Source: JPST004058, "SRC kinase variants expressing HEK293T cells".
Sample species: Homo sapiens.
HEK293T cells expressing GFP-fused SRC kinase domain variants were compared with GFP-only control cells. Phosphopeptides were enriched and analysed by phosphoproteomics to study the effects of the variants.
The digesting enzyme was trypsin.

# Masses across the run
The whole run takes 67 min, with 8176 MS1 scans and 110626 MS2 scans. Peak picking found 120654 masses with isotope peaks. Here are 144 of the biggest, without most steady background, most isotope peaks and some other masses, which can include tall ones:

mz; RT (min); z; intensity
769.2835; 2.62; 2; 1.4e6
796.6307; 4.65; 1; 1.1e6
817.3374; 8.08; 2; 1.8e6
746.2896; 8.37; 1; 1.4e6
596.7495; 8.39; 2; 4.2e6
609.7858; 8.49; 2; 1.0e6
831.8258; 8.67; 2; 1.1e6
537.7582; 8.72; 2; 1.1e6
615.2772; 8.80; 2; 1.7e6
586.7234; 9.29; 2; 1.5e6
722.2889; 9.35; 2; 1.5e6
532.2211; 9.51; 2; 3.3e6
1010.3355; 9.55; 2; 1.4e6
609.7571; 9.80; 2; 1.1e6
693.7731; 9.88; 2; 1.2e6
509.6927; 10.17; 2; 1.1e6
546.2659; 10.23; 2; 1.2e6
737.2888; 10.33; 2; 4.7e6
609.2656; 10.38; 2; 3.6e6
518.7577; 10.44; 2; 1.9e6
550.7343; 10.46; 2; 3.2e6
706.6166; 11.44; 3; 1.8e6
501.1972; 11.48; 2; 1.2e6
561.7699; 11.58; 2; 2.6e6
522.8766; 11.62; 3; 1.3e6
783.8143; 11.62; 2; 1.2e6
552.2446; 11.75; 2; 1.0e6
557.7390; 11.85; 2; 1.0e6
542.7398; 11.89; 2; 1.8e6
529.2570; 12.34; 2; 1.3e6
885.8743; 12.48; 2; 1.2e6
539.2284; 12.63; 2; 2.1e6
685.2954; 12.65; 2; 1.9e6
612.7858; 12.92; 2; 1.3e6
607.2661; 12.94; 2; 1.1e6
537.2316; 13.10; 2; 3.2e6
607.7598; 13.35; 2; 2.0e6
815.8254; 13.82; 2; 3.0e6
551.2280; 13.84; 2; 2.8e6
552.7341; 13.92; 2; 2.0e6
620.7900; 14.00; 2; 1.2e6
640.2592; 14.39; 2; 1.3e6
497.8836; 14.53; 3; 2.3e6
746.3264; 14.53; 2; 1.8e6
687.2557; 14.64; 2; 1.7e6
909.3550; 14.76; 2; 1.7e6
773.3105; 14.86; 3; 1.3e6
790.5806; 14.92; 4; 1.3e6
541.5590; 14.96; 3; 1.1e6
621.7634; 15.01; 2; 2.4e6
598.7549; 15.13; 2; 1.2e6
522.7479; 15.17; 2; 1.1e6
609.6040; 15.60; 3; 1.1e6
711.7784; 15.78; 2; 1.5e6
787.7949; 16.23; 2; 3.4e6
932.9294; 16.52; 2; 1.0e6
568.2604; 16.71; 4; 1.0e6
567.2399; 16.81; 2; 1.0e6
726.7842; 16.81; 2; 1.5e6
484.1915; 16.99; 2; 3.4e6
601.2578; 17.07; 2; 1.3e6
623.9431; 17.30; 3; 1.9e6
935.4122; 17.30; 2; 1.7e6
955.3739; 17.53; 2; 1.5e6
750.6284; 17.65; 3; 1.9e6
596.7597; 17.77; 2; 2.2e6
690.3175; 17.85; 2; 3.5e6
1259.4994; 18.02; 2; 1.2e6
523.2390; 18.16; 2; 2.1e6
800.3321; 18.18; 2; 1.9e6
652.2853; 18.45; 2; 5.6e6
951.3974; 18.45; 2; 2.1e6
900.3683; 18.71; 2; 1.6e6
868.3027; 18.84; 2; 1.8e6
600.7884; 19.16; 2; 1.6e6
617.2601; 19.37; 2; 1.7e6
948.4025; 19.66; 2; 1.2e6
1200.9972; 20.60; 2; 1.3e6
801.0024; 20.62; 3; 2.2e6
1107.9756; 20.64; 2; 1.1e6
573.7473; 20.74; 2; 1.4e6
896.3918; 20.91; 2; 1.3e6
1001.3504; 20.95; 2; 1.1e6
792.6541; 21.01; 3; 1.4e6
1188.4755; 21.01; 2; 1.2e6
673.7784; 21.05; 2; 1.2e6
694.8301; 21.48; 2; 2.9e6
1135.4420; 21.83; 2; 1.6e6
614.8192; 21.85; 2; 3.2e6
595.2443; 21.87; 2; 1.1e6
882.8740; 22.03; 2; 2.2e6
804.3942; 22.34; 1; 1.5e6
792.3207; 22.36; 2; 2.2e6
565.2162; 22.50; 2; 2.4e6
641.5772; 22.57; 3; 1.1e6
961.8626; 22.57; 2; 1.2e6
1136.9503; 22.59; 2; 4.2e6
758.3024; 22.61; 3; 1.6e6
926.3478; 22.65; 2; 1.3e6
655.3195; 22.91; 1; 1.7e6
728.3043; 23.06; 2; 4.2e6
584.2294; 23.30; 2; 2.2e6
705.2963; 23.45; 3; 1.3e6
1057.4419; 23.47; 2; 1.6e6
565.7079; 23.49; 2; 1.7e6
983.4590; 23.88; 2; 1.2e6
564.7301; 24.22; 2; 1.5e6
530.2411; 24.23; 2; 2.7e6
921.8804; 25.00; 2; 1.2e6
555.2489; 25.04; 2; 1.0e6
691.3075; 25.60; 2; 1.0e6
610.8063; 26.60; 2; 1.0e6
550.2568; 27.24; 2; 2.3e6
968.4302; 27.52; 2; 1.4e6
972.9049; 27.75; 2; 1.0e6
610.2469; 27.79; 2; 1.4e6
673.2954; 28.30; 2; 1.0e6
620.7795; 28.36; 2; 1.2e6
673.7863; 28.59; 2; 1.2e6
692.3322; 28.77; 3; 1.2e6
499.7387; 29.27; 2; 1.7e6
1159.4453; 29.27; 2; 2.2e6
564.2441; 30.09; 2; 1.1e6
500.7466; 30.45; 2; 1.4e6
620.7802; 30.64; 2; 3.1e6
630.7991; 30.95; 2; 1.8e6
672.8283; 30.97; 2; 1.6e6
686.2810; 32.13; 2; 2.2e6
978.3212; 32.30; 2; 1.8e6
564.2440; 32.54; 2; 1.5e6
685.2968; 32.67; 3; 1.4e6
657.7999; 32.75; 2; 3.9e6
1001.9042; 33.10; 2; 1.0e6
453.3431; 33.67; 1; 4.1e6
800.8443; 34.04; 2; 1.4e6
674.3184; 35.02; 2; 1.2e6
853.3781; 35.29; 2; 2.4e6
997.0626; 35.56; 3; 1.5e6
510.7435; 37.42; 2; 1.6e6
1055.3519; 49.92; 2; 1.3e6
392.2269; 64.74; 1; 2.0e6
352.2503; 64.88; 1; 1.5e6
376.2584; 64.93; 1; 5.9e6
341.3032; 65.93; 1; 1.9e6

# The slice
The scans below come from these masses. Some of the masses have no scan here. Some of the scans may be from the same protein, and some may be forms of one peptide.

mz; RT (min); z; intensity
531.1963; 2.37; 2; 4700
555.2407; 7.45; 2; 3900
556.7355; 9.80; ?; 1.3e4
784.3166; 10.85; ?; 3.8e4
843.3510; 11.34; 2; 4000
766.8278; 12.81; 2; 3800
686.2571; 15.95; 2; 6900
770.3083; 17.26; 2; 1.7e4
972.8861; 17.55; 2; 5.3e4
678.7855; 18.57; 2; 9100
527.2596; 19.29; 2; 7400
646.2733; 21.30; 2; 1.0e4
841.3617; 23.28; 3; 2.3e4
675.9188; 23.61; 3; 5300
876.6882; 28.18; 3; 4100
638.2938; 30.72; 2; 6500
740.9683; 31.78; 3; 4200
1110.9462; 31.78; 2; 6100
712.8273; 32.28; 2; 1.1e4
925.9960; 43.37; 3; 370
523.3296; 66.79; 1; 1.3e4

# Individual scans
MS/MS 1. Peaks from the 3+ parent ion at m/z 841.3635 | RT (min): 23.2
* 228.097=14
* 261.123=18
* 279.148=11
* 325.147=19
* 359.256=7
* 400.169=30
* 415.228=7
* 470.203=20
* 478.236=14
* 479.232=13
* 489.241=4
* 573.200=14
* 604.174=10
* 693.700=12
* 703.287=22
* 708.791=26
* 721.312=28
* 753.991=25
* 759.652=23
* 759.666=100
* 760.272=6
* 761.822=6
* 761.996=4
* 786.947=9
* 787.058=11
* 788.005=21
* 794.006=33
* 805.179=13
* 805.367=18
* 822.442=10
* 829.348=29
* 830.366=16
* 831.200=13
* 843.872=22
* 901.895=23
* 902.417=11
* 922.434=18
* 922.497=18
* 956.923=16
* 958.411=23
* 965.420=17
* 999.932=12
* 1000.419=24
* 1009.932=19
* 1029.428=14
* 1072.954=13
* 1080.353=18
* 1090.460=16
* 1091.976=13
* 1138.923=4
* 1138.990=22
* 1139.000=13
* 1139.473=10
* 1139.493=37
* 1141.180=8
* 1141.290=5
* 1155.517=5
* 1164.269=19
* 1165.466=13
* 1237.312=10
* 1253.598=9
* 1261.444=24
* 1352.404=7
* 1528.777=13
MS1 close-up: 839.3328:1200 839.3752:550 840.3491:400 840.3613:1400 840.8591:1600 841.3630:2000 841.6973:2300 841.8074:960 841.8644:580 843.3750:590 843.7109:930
Fragment annotation:
y7	822.442
y15^2+	843.872
y17^2+ +QD	965.420
y19^2+ +YS	1090.460
y20^2+ +P	1138.990
y20^3+	759.666
b7	721.312
y18-H2O^2+	999.932
y18-NH3^2+	1000.419
b3-H2O	228.097
b4-H2O	325.147
b22-H2O^2+	1165.466
y20^2+ iso1	1139.493
Suggested sequence: GSTPYSQDSAY(ph)SSSTTSTSFKPR (45%); or GSTPYSQDSAYSSSTTSTS(ph)FKPR (10%); or GSTPYSQDSAYSSSTTS(ph)TSFKPR (5%); or GSTPYSQDSAYSSS(ph)TTSTSFKPR (5%)
Same sequence; the site is what is uncertain.
Protein: Histone-lysine N-methyltransferase SETD1A (SETD1A, O15047), if the peptide is right

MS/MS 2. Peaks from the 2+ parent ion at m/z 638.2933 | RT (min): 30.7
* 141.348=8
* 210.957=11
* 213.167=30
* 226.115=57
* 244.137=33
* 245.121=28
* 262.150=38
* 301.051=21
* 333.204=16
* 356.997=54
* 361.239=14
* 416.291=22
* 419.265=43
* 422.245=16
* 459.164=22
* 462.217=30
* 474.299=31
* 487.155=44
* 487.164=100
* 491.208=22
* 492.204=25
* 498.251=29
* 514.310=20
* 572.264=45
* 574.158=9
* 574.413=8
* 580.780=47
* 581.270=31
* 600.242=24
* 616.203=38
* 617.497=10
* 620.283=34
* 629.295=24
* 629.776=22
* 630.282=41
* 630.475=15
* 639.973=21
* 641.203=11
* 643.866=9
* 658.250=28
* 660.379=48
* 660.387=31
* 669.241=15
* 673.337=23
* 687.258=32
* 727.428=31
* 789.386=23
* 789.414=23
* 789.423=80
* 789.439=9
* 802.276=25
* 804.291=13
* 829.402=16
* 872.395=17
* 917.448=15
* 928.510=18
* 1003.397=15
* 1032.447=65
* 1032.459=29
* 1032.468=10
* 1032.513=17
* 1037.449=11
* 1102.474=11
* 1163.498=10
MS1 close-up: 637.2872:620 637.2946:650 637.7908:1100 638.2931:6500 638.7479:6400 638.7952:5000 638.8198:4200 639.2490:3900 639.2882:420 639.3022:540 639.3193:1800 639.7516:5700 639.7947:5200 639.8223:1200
Fragment annotation:
y2 +SR	262.150
y4 +LV	474.299
y5 +W	660.379
y6 +E	789.423
y7 +Y(ph)	1032.459
y8^2+ +K	580.780
b3 +DKY(ph)	487.155
b4 +E	616.203
b5 +W	802.276
y2-H2O	244.137
y2-NH3	245.121
y8-NH3^2+	572.264
b2-H2O	226.115
a3	459.164
precursor-NH3^2+	629.776
Suggested sequence: DKY(ph)EWLVSR (99%)
Protein: Rho GTPase-activating protein 35 (ARHGAP35, Q9NRY4)

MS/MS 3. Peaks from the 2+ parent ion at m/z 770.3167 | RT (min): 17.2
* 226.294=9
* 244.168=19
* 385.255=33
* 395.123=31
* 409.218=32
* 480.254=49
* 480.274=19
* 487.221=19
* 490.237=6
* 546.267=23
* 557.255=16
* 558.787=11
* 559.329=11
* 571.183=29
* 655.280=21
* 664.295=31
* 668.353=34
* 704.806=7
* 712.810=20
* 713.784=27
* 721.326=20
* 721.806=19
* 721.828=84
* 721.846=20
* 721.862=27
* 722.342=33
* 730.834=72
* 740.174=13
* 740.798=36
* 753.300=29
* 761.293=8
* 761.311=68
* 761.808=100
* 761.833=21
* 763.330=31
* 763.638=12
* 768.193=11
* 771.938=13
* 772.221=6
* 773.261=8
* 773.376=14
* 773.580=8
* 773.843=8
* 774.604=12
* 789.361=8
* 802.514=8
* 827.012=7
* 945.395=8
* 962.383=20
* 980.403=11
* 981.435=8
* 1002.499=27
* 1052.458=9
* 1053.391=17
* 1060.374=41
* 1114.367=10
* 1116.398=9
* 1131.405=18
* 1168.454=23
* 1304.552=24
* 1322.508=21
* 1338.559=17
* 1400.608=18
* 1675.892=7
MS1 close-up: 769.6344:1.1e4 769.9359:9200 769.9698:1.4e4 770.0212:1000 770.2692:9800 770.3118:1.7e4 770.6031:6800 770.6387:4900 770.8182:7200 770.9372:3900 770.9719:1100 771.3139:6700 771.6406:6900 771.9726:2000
Fragment annotation:
y3 +FSR	409.218
y4 +A	480.254
y8	1053.391
b4	487.221
b8	1060.374
b9 +A	1131.405
b9-NH3	1114.367
precursor-H3PO4^2+	721.326
precursor-H2O^2+	761.311
precursor-NH3^2+	761.808
Suggested sequence: RSENSY(ph)QDAFSR (70%); or RSENS(ph)YQDAFSR (20%)
Same sequence; the site is what is uncertain.
Protein: Histone-lysine N-methyltransferase SETD1A (SETD1A, O15047)

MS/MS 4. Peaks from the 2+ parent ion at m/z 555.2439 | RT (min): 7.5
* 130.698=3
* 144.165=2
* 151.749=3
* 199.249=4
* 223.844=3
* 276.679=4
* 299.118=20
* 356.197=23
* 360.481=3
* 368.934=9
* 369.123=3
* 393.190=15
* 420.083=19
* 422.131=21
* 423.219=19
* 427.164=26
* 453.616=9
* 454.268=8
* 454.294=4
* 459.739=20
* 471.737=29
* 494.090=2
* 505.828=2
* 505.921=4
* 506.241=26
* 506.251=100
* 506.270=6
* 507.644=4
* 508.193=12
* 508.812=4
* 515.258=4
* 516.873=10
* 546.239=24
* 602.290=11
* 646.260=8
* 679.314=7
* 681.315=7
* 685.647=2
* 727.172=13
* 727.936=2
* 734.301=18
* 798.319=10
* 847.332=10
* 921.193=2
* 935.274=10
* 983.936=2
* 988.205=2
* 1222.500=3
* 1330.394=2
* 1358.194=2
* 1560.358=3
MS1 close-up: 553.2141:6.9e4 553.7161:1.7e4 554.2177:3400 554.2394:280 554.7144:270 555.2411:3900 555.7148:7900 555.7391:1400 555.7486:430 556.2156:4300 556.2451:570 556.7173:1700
Fragment annotation: no ion series assigned
Suggested sequence: unidentified

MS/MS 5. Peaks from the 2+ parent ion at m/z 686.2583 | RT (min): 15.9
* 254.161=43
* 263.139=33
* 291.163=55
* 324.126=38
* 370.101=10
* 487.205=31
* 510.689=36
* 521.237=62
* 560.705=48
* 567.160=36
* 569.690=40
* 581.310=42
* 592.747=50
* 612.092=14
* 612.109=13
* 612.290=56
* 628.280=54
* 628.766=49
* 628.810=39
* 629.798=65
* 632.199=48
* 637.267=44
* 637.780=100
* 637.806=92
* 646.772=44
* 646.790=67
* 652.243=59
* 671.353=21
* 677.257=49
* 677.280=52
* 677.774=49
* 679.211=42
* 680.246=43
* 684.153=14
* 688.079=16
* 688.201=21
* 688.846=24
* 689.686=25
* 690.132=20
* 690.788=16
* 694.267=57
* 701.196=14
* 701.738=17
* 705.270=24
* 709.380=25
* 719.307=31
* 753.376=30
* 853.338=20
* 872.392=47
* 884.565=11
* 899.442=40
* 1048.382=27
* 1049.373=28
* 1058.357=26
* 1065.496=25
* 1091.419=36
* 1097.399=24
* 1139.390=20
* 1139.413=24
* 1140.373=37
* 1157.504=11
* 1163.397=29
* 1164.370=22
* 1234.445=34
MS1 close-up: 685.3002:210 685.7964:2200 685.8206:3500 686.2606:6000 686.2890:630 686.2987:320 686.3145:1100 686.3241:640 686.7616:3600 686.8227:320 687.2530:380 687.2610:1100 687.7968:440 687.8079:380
Fragment annotation:
y3 +GSK	291.163
y8	1048.382
y9 +D	1163.397
y10 +A	1234.445
b3 +HAD	324.126
b4 +Y(ph)	567.160
b5 +I	680.246
b9^2+	569.690
precursor-H3PO4^2+	637.267
precursor-H2O^2+	677.257
Suggested sequence: HADY(ph)IASY(ph)GSK (95%)
Protein: Geranylgeranyl transferase type-2 subunit beta (RABGGTB, P53611)

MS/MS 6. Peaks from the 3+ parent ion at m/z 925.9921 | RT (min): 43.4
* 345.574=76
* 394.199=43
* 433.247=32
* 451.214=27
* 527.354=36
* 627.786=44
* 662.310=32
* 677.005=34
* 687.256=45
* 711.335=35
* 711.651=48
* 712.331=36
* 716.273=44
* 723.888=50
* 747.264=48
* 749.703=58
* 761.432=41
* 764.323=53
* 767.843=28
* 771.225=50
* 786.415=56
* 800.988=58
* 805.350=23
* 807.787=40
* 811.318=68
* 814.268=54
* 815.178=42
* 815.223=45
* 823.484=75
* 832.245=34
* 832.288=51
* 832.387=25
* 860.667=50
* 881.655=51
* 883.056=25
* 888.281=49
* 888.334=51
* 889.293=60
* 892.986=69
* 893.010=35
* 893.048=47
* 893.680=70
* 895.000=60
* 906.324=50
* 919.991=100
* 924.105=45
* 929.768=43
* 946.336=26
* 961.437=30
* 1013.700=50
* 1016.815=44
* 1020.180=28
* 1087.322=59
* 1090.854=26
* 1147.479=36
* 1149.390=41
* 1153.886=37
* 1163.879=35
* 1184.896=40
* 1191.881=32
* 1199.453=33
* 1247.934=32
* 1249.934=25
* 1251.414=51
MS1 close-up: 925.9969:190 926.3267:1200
Fragment annotation: no ion series assigned
Suggested sequence: unknown

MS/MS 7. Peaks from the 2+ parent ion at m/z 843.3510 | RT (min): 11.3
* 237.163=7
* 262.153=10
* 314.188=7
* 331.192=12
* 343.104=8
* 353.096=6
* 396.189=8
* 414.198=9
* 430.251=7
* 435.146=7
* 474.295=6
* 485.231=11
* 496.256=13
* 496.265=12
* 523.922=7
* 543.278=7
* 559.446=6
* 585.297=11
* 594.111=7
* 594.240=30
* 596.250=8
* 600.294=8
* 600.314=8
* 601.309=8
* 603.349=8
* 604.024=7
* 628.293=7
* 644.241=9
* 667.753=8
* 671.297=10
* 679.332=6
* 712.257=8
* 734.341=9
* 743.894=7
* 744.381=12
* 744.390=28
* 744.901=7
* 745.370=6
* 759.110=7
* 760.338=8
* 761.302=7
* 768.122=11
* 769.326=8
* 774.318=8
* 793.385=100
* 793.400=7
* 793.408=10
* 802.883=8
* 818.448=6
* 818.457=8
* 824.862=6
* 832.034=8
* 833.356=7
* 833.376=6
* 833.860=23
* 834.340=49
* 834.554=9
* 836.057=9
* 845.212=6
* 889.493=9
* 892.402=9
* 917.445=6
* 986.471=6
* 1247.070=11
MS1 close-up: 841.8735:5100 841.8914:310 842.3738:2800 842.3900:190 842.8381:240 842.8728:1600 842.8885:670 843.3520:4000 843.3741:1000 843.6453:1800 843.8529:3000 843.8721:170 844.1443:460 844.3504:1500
Fragment annotation:
y2 +SR	262.153
y7	734.341
y9 +AS	892.402
b4	414.198
b4-H2O	396.189
precursor-H2O^2+	834.340
Suggested sequence: EANVY(ph)HASTANGESR (80%); or EANVYHAS(ph)TANGESR (10%)
Same sequence; the site is what is uncertain.
Protein: Serine/threonine-protein kinase RIO1 (RIOK1, Q9BRS2)

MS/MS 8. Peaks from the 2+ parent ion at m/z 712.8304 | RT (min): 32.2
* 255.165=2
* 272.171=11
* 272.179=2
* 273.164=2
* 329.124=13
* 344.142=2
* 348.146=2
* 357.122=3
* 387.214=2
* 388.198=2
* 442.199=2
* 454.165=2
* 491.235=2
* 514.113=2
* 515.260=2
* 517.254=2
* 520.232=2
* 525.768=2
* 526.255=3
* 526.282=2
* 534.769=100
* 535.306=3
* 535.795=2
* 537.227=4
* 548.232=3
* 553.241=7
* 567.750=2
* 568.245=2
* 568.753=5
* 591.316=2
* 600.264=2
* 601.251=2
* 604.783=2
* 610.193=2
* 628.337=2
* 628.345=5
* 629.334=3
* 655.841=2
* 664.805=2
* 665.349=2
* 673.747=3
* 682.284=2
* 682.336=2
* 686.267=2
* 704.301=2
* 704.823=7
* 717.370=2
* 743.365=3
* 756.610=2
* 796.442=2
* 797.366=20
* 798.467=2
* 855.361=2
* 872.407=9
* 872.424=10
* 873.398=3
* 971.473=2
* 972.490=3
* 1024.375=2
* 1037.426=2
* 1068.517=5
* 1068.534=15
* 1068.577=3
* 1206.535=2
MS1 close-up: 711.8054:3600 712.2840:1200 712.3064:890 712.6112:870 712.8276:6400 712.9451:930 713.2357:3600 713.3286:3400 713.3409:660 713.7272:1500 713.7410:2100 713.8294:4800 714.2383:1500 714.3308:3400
Fragment annotation:
y2 +PR	272.171
y4 +QD	515.260
y5 +L	628.345
y6 +D	743.365
y7 +E	872.407
y8 +V	971.473
y9 +P	1068.534
y9^2+	534.769
y10^2+ +I	591.316
b2 +Y(ph)I	357.122
b3 +P	454.165
b4 +V	553.241
b5 +E	682.284
y9-H2O^2+	525.768
y9-NH3^2+	526.255
a2	329.124
precursor-NH3^2+	704.301
internal VED	344.142
internal PVEDLQ	682.336
Suggested sequence: Y(ph)IPVEDLQDPR (99%)
Protein: Histone-lysine N-methyltransferase SETD1A (SETD1A, O15047)

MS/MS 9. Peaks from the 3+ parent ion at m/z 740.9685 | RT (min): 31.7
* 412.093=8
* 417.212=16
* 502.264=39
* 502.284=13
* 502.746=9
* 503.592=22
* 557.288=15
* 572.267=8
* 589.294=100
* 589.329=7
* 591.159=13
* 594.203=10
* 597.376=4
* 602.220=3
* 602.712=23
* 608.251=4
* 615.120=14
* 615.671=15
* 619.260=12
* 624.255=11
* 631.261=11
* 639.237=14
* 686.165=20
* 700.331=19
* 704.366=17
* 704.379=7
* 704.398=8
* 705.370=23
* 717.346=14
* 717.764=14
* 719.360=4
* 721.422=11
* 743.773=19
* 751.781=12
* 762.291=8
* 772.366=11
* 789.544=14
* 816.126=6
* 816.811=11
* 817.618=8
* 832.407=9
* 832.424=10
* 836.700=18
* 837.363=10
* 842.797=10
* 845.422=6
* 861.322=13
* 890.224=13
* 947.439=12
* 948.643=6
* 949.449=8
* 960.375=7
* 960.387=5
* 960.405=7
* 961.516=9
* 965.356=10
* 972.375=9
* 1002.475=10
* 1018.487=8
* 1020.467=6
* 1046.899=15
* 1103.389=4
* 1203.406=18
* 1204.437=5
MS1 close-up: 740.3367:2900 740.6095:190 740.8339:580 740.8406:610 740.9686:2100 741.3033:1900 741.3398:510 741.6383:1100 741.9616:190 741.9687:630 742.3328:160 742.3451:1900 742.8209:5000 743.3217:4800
Fragment annotation:
y4	502.264
y5 +S	589.294
y6 +Q	717.346
y7 +Y(ph)	960.387
y8 +Y(ph)	1203.406
y8^2+	602.220
y16^2+	1046.899
b5	557.288
b6 +F	704.366
b7 +Q	832.424
b8 +D	947.439
b9 +A	1018.487
b10^2+ +Y(ph)	631.261
b12^2+ +Y(ph)Q	816.811
y5-NH3	572.267
y6-NH3	700.331
b11-H2O^2+	743.773
internal AY(ph)Y(ph)Q	686.165
Suggested sequence: KAEDLFQDAY(ph)Y(ph)QSPETR (99%)
Protein: Probable bifunctional dTTP/UTP pyrophosphatase/methyltransferase protein (ASMTL, O95671)

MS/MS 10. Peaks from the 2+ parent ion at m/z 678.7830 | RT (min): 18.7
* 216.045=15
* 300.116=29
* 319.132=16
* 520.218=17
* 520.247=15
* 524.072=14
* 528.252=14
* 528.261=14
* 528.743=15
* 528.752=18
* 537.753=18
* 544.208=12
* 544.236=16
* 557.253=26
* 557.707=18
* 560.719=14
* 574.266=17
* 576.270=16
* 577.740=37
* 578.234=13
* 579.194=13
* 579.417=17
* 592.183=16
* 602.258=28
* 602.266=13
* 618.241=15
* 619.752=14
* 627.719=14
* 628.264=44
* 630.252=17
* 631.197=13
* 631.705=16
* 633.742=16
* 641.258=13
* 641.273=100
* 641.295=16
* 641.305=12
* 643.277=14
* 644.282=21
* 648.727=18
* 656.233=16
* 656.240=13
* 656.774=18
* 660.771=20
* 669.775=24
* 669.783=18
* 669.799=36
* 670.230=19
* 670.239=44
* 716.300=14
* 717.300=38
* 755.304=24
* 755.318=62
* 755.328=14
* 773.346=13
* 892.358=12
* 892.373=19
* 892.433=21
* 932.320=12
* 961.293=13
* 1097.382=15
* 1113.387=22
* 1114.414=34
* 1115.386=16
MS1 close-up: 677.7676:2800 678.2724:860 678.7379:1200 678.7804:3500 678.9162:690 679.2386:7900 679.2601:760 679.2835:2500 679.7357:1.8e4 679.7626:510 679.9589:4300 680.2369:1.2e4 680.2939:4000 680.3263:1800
Fragment annotation:
y4	544.208
y5 +P	641.273
y6 +N	755.318
y7 +H	892.373
y8^2+ +F	520.218
y9^2+ +D	577.740
y10^2+ +T	628.264
b5	602.258
b6 +N	716.300
b9 +PGY(ph)	1113.387
y10-NH3^2+	619.752
b3-H2O	300.116
a5	574.266
precursor-H2O^2+	669.783
Suggested sequence: TTDFHNPGY(ph)PK (99%)
Protein: Protein FAM83D (FAM83D, Q9H4H8)

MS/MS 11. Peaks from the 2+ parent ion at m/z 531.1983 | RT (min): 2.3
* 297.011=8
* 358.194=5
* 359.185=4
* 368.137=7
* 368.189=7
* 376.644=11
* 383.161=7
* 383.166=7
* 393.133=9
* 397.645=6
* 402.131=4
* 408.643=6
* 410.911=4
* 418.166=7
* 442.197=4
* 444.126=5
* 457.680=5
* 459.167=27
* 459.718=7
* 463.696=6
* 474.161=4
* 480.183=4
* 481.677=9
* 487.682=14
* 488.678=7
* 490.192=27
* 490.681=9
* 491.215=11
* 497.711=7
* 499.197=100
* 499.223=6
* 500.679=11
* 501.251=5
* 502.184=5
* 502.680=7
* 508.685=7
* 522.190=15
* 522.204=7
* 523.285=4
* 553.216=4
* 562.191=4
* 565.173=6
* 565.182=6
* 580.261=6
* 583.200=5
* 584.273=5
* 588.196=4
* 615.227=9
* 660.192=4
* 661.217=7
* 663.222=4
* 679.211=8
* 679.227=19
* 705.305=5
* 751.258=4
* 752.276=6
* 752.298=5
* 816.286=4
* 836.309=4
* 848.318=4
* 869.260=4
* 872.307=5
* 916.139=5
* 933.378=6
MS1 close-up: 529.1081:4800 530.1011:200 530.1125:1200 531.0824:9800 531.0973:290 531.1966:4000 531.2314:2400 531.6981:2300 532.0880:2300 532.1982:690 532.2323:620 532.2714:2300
Fragment annotation:
y3 +M(ox)Y(ph)R	565.182
y4 +N	679.227
y5 +H	816.286
y5^2+	408.643
y6^2+ +T	459.167
y7^2+ +G	487.682
b4	383.166
y4-CH4SO	615.227
y4-H2O	661.217
y5-CH4SO^2+	376.644
b5-NH3	480.183
b7-H2O	869.260
precursor-CH4SO^2+	499.197
precursor-H2O^2+	522.190
Suggested sequence: SGTHNM(ox)Y(ph)R (99%)
Protein: Large ribosomal subunit protein eL20 (RPL18A, Q02543)

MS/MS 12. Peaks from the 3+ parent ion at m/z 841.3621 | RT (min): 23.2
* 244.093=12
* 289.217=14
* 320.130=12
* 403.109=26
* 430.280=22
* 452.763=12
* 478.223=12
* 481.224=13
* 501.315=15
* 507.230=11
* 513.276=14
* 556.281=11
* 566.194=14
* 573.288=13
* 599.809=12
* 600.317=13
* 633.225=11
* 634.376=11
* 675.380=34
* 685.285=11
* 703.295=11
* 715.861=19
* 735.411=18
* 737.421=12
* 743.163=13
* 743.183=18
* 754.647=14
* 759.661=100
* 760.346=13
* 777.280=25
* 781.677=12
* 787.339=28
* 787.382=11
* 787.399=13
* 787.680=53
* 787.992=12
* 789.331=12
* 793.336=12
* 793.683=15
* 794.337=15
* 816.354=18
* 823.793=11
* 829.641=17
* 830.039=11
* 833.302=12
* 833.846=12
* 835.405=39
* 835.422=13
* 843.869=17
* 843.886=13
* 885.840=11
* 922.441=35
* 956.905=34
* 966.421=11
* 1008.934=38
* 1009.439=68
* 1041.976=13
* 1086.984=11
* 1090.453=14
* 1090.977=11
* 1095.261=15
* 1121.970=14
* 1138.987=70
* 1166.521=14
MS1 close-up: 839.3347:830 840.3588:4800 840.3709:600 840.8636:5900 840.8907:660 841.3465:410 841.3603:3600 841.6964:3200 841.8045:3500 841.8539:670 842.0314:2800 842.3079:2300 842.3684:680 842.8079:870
Fragment annotation:
y5	634.376
y6 +T	735.411
y10^2+	556.281
y11^2+ +S	599.809
y15^2+	843.869
y18^2+ +SQD	1008.934
y19^2+ +Y	1090.453
y20^2+ +P	1138.987
y20^3+	759.661
y17-NH3^2+	956.905
b7-H2O	703.295
y18^2+ iso1	1009.439
Suggested sequence: GSTPYSQDSAY(ph)SSSTTSTSFKPR (80%)
Protein: Histone-lysine N-methyltransferase SETD1A (SETD1A, O15047), if the peptide is right

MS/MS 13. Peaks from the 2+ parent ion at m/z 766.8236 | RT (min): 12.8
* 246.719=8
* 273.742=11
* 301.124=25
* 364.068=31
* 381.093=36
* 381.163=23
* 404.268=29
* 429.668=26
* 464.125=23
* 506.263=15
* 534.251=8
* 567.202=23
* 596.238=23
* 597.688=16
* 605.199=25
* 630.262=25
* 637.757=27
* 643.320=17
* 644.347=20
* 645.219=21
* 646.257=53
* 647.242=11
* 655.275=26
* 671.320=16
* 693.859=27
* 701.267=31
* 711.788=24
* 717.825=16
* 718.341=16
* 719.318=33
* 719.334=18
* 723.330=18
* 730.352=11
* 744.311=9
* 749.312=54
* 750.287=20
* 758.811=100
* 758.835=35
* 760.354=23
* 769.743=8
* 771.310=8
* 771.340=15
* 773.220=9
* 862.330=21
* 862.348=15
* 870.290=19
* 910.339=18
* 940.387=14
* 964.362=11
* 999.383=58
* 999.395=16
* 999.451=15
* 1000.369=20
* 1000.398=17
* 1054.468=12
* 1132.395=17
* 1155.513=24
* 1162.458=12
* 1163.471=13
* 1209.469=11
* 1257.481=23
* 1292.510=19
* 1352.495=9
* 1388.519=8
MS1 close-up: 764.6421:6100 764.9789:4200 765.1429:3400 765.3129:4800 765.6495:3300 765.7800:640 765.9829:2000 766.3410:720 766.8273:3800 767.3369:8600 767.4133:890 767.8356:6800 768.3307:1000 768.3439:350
Fragment annotation:
y4	647.242
y6 +SQ	862.330
y7 +H	999.395
y8 +Y	1162.458
y9^2+ +E	646.257
b4	534.251
b5 +H	671.320
b9	1257.481
y10-H2O^2+	701.267
a4	506.263
a5	643.320
precursor-H3PO4^2+	717.825
y7 iso1	1000.398
y8 iso1	1163.471
Suggested sequence: LQEYHSQY(ph)QEK (90%)
Protein: Phosphatidylinositol 3-kinase regulatory subunit gamma (PIK3R3, Q92569)

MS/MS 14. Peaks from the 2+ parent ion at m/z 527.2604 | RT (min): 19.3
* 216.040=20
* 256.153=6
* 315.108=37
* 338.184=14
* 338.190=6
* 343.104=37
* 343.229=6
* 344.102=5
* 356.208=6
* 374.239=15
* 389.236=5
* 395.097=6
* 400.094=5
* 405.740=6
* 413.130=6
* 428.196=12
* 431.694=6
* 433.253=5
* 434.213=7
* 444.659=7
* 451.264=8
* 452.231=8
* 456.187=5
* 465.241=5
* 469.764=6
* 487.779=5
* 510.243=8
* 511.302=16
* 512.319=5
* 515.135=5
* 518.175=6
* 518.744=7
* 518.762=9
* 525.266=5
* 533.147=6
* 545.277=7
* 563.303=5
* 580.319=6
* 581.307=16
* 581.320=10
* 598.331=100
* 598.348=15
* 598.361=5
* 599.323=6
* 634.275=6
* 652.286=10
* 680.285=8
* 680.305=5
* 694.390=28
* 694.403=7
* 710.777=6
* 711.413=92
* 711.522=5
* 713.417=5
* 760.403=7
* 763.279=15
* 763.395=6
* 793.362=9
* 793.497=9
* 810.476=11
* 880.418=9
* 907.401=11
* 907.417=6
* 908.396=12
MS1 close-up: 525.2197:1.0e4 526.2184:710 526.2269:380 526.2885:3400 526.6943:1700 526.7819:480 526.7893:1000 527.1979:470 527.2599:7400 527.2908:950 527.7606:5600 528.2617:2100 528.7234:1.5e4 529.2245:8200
Fragment annotation:
y3 +LNK	374.239
y4 +H	511.302
y4^2+	256.153
y5 +S	598.331
y6 +I	711.413
y6^2+	356.208
y7 +V	810.476
y7^2+	405.740
b2 +Y(ph)V	343.104
b3 +I	456.187
b5 +SH	680.285
b6 +L	793.362
b7 +N	907.401
y5-H2O	580.319
y5-NH3	581.307
y6-NH3	694.390
a1	216.040
a2	315.108
a3	428.196
a5	652.286
precursor-NH3^2+	518.744
internal ISH	338.184
internal ISHL	451.264
b7 iso1	908.396
Suggested sequence: Y(ph)VISHLNK (99%)
Protein: Rho GTPase-activating protein 35 (ARHGAP35, Q9NRY4)

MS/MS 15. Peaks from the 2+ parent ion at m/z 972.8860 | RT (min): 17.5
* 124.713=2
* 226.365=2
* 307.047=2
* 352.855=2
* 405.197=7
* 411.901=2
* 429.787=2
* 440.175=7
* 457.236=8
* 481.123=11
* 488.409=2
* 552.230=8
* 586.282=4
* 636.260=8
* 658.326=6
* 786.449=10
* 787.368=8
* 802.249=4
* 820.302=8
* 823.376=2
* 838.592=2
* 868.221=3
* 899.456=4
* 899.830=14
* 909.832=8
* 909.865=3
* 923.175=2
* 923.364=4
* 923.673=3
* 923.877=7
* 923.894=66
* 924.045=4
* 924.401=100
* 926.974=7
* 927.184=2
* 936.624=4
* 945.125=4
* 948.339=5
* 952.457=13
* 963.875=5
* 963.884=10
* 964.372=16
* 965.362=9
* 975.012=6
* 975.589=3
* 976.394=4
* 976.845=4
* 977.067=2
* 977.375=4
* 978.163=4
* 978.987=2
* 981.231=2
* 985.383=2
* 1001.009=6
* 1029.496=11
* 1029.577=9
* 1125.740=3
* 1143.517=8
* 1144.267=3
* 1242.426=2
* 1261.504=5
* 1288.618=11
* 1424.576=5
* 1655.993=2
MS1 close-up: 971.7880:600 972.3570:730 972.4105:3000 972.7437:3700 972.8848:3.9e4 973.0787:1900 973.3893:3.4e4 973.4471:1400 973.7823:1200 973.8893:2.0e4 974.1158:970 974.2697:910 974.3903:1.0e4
Fragment annotation: no ion series assigned
Suggested sequence: unidentified

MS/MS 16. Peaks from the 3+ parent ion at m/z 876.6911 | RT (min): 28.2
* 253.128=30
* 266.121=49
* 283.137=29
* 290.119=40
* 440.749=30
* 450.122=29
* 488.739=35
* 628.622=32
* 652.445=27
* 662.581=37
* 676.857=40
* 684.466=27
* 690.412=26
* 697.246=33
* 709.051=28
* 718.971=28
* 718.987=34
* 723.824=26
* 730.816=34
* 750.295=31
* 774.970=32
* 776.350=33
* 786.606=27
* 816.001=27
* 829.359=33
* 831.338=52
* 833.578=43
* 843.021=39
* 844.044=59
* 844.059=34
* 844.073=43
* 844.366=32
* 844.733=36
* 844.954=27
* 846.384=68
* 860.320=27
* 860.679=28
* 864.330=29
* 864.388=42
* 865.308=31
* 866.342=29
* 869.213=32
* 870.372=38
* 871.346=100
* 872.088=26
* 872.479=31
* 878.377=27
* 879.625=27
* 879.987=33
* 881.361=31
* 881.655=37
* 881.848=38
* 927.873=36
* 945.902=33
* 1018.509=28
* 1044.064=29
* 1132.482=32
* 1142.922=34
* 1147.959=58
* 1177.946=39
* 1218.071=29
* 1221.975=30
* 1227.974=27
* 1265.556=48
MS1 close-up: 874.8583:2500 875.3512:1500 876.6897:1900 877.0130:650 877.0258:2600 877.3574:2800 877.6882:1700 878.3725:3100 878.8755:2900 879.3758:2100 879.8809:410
Fragment annotation:
y7	831.338
y15^2+	881.848
b6	866.342
b15^2+	927.873
Suggested sequence: WMEQYQHQPMADDHGY(ph)DAVAR (60%)
Protein: Zinc fingers and homeoboxes protein 2 (ZHX2, Q9Y6X8), if the peptide is right

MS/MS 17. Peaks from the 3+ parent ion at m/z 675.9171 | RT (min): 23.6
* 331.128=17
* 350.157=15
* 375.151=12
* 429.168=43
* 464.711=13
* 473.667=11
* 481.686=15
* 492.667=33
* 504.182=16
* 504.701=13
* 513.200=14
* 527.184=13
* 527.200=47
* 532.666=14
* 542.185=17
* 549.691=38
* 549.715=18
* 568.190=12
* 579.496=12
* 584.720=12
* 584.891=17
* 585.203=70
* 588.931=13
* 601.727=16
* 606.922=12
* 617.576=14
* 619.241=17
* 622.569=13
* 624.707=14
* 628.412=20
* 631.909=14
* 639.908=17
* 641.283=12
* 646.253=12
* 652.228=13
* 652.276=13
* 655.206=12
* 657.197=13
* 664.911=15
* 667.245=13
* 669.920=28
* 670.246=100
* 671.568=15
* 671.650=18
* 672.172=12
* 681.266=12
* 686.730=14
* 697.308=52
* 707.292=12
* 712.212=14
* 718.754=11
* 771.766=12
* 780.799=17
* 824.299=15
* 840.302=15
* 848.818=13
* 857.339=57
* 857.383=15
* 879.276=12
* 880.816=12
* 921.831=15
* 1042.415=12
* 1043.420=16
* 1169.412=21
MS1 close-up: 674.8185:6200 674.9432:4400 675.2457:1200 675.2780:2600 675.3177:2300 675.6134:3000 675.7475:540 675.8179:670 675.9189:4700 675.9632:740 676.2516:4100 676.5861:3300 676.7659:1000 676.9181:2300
Fragment annotation:
y3 +Y(ph)HK	527.200
y5 +GL	697.308
y6 +C(cam)	857.339
y6^2+	429.168
y8 +NA	1042.415
y9^2+ +C(cam)	601.727
b4	331.128
b7 +HY(ph)L	824.299
b8^2+ +C(cam)	492.667
b9^2+ +N	549.691
b10 +A	1169.412
b10^2+	585.203
y6-NH3	840.302
y8-NH3^2+	513.200
precursor-H2O^3+	669.920
precursor-NH3^3+	670.246
Suggested sequence: DGTGHY(ph)LC(cam)NAC(cam)GLY(ph)HK (90%)
Protein: Transcription factor GATA-4 (GATA4, P43694) (or a close relative)

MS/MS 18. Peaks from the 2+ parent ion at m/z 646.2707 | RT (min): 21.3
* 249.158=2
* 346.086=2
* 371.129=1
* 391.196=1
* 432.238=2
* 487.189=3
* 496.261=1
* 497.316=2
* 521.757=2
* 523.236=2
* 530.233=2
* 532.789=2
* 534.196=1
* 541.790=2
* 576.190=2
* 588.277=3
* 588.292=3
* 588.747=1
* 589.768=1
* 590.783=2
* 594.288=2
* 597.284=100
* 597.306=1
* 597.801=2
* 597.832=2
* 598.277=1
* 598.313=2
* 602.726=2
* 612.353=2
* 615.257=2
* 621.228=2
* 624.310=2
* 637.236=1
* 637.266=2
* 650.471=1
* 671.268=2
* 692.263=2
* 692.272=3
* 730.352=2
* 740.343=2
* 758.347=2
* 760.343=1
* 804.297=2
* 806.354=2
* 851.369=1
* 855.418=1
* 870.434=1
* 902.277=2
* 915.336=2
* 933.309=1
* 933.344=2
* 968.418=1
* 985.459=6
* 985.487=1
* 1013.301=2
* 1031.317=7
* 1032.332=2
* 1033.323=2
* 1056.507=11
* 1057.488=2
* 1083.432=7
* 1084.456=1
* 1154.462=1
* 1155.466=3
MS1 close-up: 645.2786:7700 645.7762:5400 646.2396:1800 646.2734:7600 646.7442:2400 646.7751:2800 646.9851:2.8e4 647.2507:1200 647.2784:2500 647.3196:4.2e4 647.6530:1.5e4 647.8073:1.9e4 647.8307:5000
Against scan 5, this peptide measures about 79.98 Da lighter. Shifted by that mass: that scan's b4 to 487.189, y8 to 968.418, y9 to 1083.432, y10 to 1154.462.
Fragment annotation:
y3 +GS(ph)K	371.129
y4 +Y	534.196
y5 +S	621.228
y6 +A	692.263
y8 +YI	968.418
y9 +D	1083.432
y10 +A	1154.462
b4	487.189
b7 +IAS	758.347
y6-H3PO4	594.288
y8-H3PO4	870.434
y9-H3PO4	985.459
y10-H3PO4	1056.507
b7-H2O	740.343
a7	730.352
precursor-H3PO4^2+	597.284
precursor-H2O^2+	637.266
Suggested sequence: HADYIASYGS(ph)K (99%)
Protein: Geranylgeranyl transferase type-2 subunit beta (RABGGTB, P53611)

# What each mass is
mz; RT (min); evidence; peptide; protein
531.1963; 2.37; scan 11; SGTHNM(ox)Y(ph)R; RPL18A
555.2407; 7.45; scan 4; unassigned; -
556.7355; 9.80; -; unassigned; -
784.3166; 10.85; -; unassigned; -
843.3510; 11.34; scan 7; EANVY(ph)HASTANGESR (site uncertain); RIOK1
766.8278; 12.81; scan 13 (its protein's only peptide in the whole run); LQEYHSQY(ph)QEK; PIK3R3 (rests on one peptide)
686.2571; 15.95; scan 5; HADY(ph)IASY(ph)GSK; RABGGTB
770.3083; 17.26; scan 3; RSENSY(ph)QDAFSR (site uncertain); SETD1A
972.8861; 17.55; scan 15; unassigned; -
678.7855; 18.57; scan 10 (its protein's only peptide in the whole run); TTDFHNPGY(ph)PK; FAM83D (rests on one peptide)
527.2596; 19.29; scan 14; Y(ph)VISHLNK; ARHGAP35
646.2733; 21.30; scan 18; HADYIASYGS(ph)K; RABGGTB
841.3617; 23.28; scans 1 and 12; GSTPYSQDSAY(ph)SSSTTSTSFKPR (uncertain); SETD1A, if the peptide is right
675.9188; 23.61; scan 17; DGTGHY(ph)LC(cam)NAC(cam)GLY(ph)HK; GATA4 (or a close relative)
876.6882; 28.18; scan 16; WMEQYQHQPMADDHGY(ph)DAVAR (uncertain); ZHX2, if the peptide is right
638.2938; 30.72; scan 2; DKY(ph)EWLVSR; ARHGAP35
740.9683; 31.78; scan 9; KAEDLFQDAY(ph)Y(ph)QSPETR; ASMTL
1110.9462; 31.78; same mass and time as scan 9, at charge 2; KAEDLFQDAY(ph)Y(ph)QSPETR; ASMTL
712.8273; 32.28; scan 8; Y(ph)IPVEDLQDPR; SETD1A
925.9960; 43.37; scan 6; unassigned; -
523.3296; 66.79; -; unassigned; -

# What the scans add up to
- Scans 2 and 14: 2 peptides of Rho GTPase-activating protein 35 (ARHGAP35, Q9NRY4). These scans cover residues 275-283 and 1374-1381 of its 1499 residues.
- Scans 3 and 8: 2 peptides of Histone-lysine N-methyltransferase SETD1A (SETD1A, O15047). These scans cover residues 54-64 and 300-311 of its 1707 residues. Scans 1 and 12 may belong here too.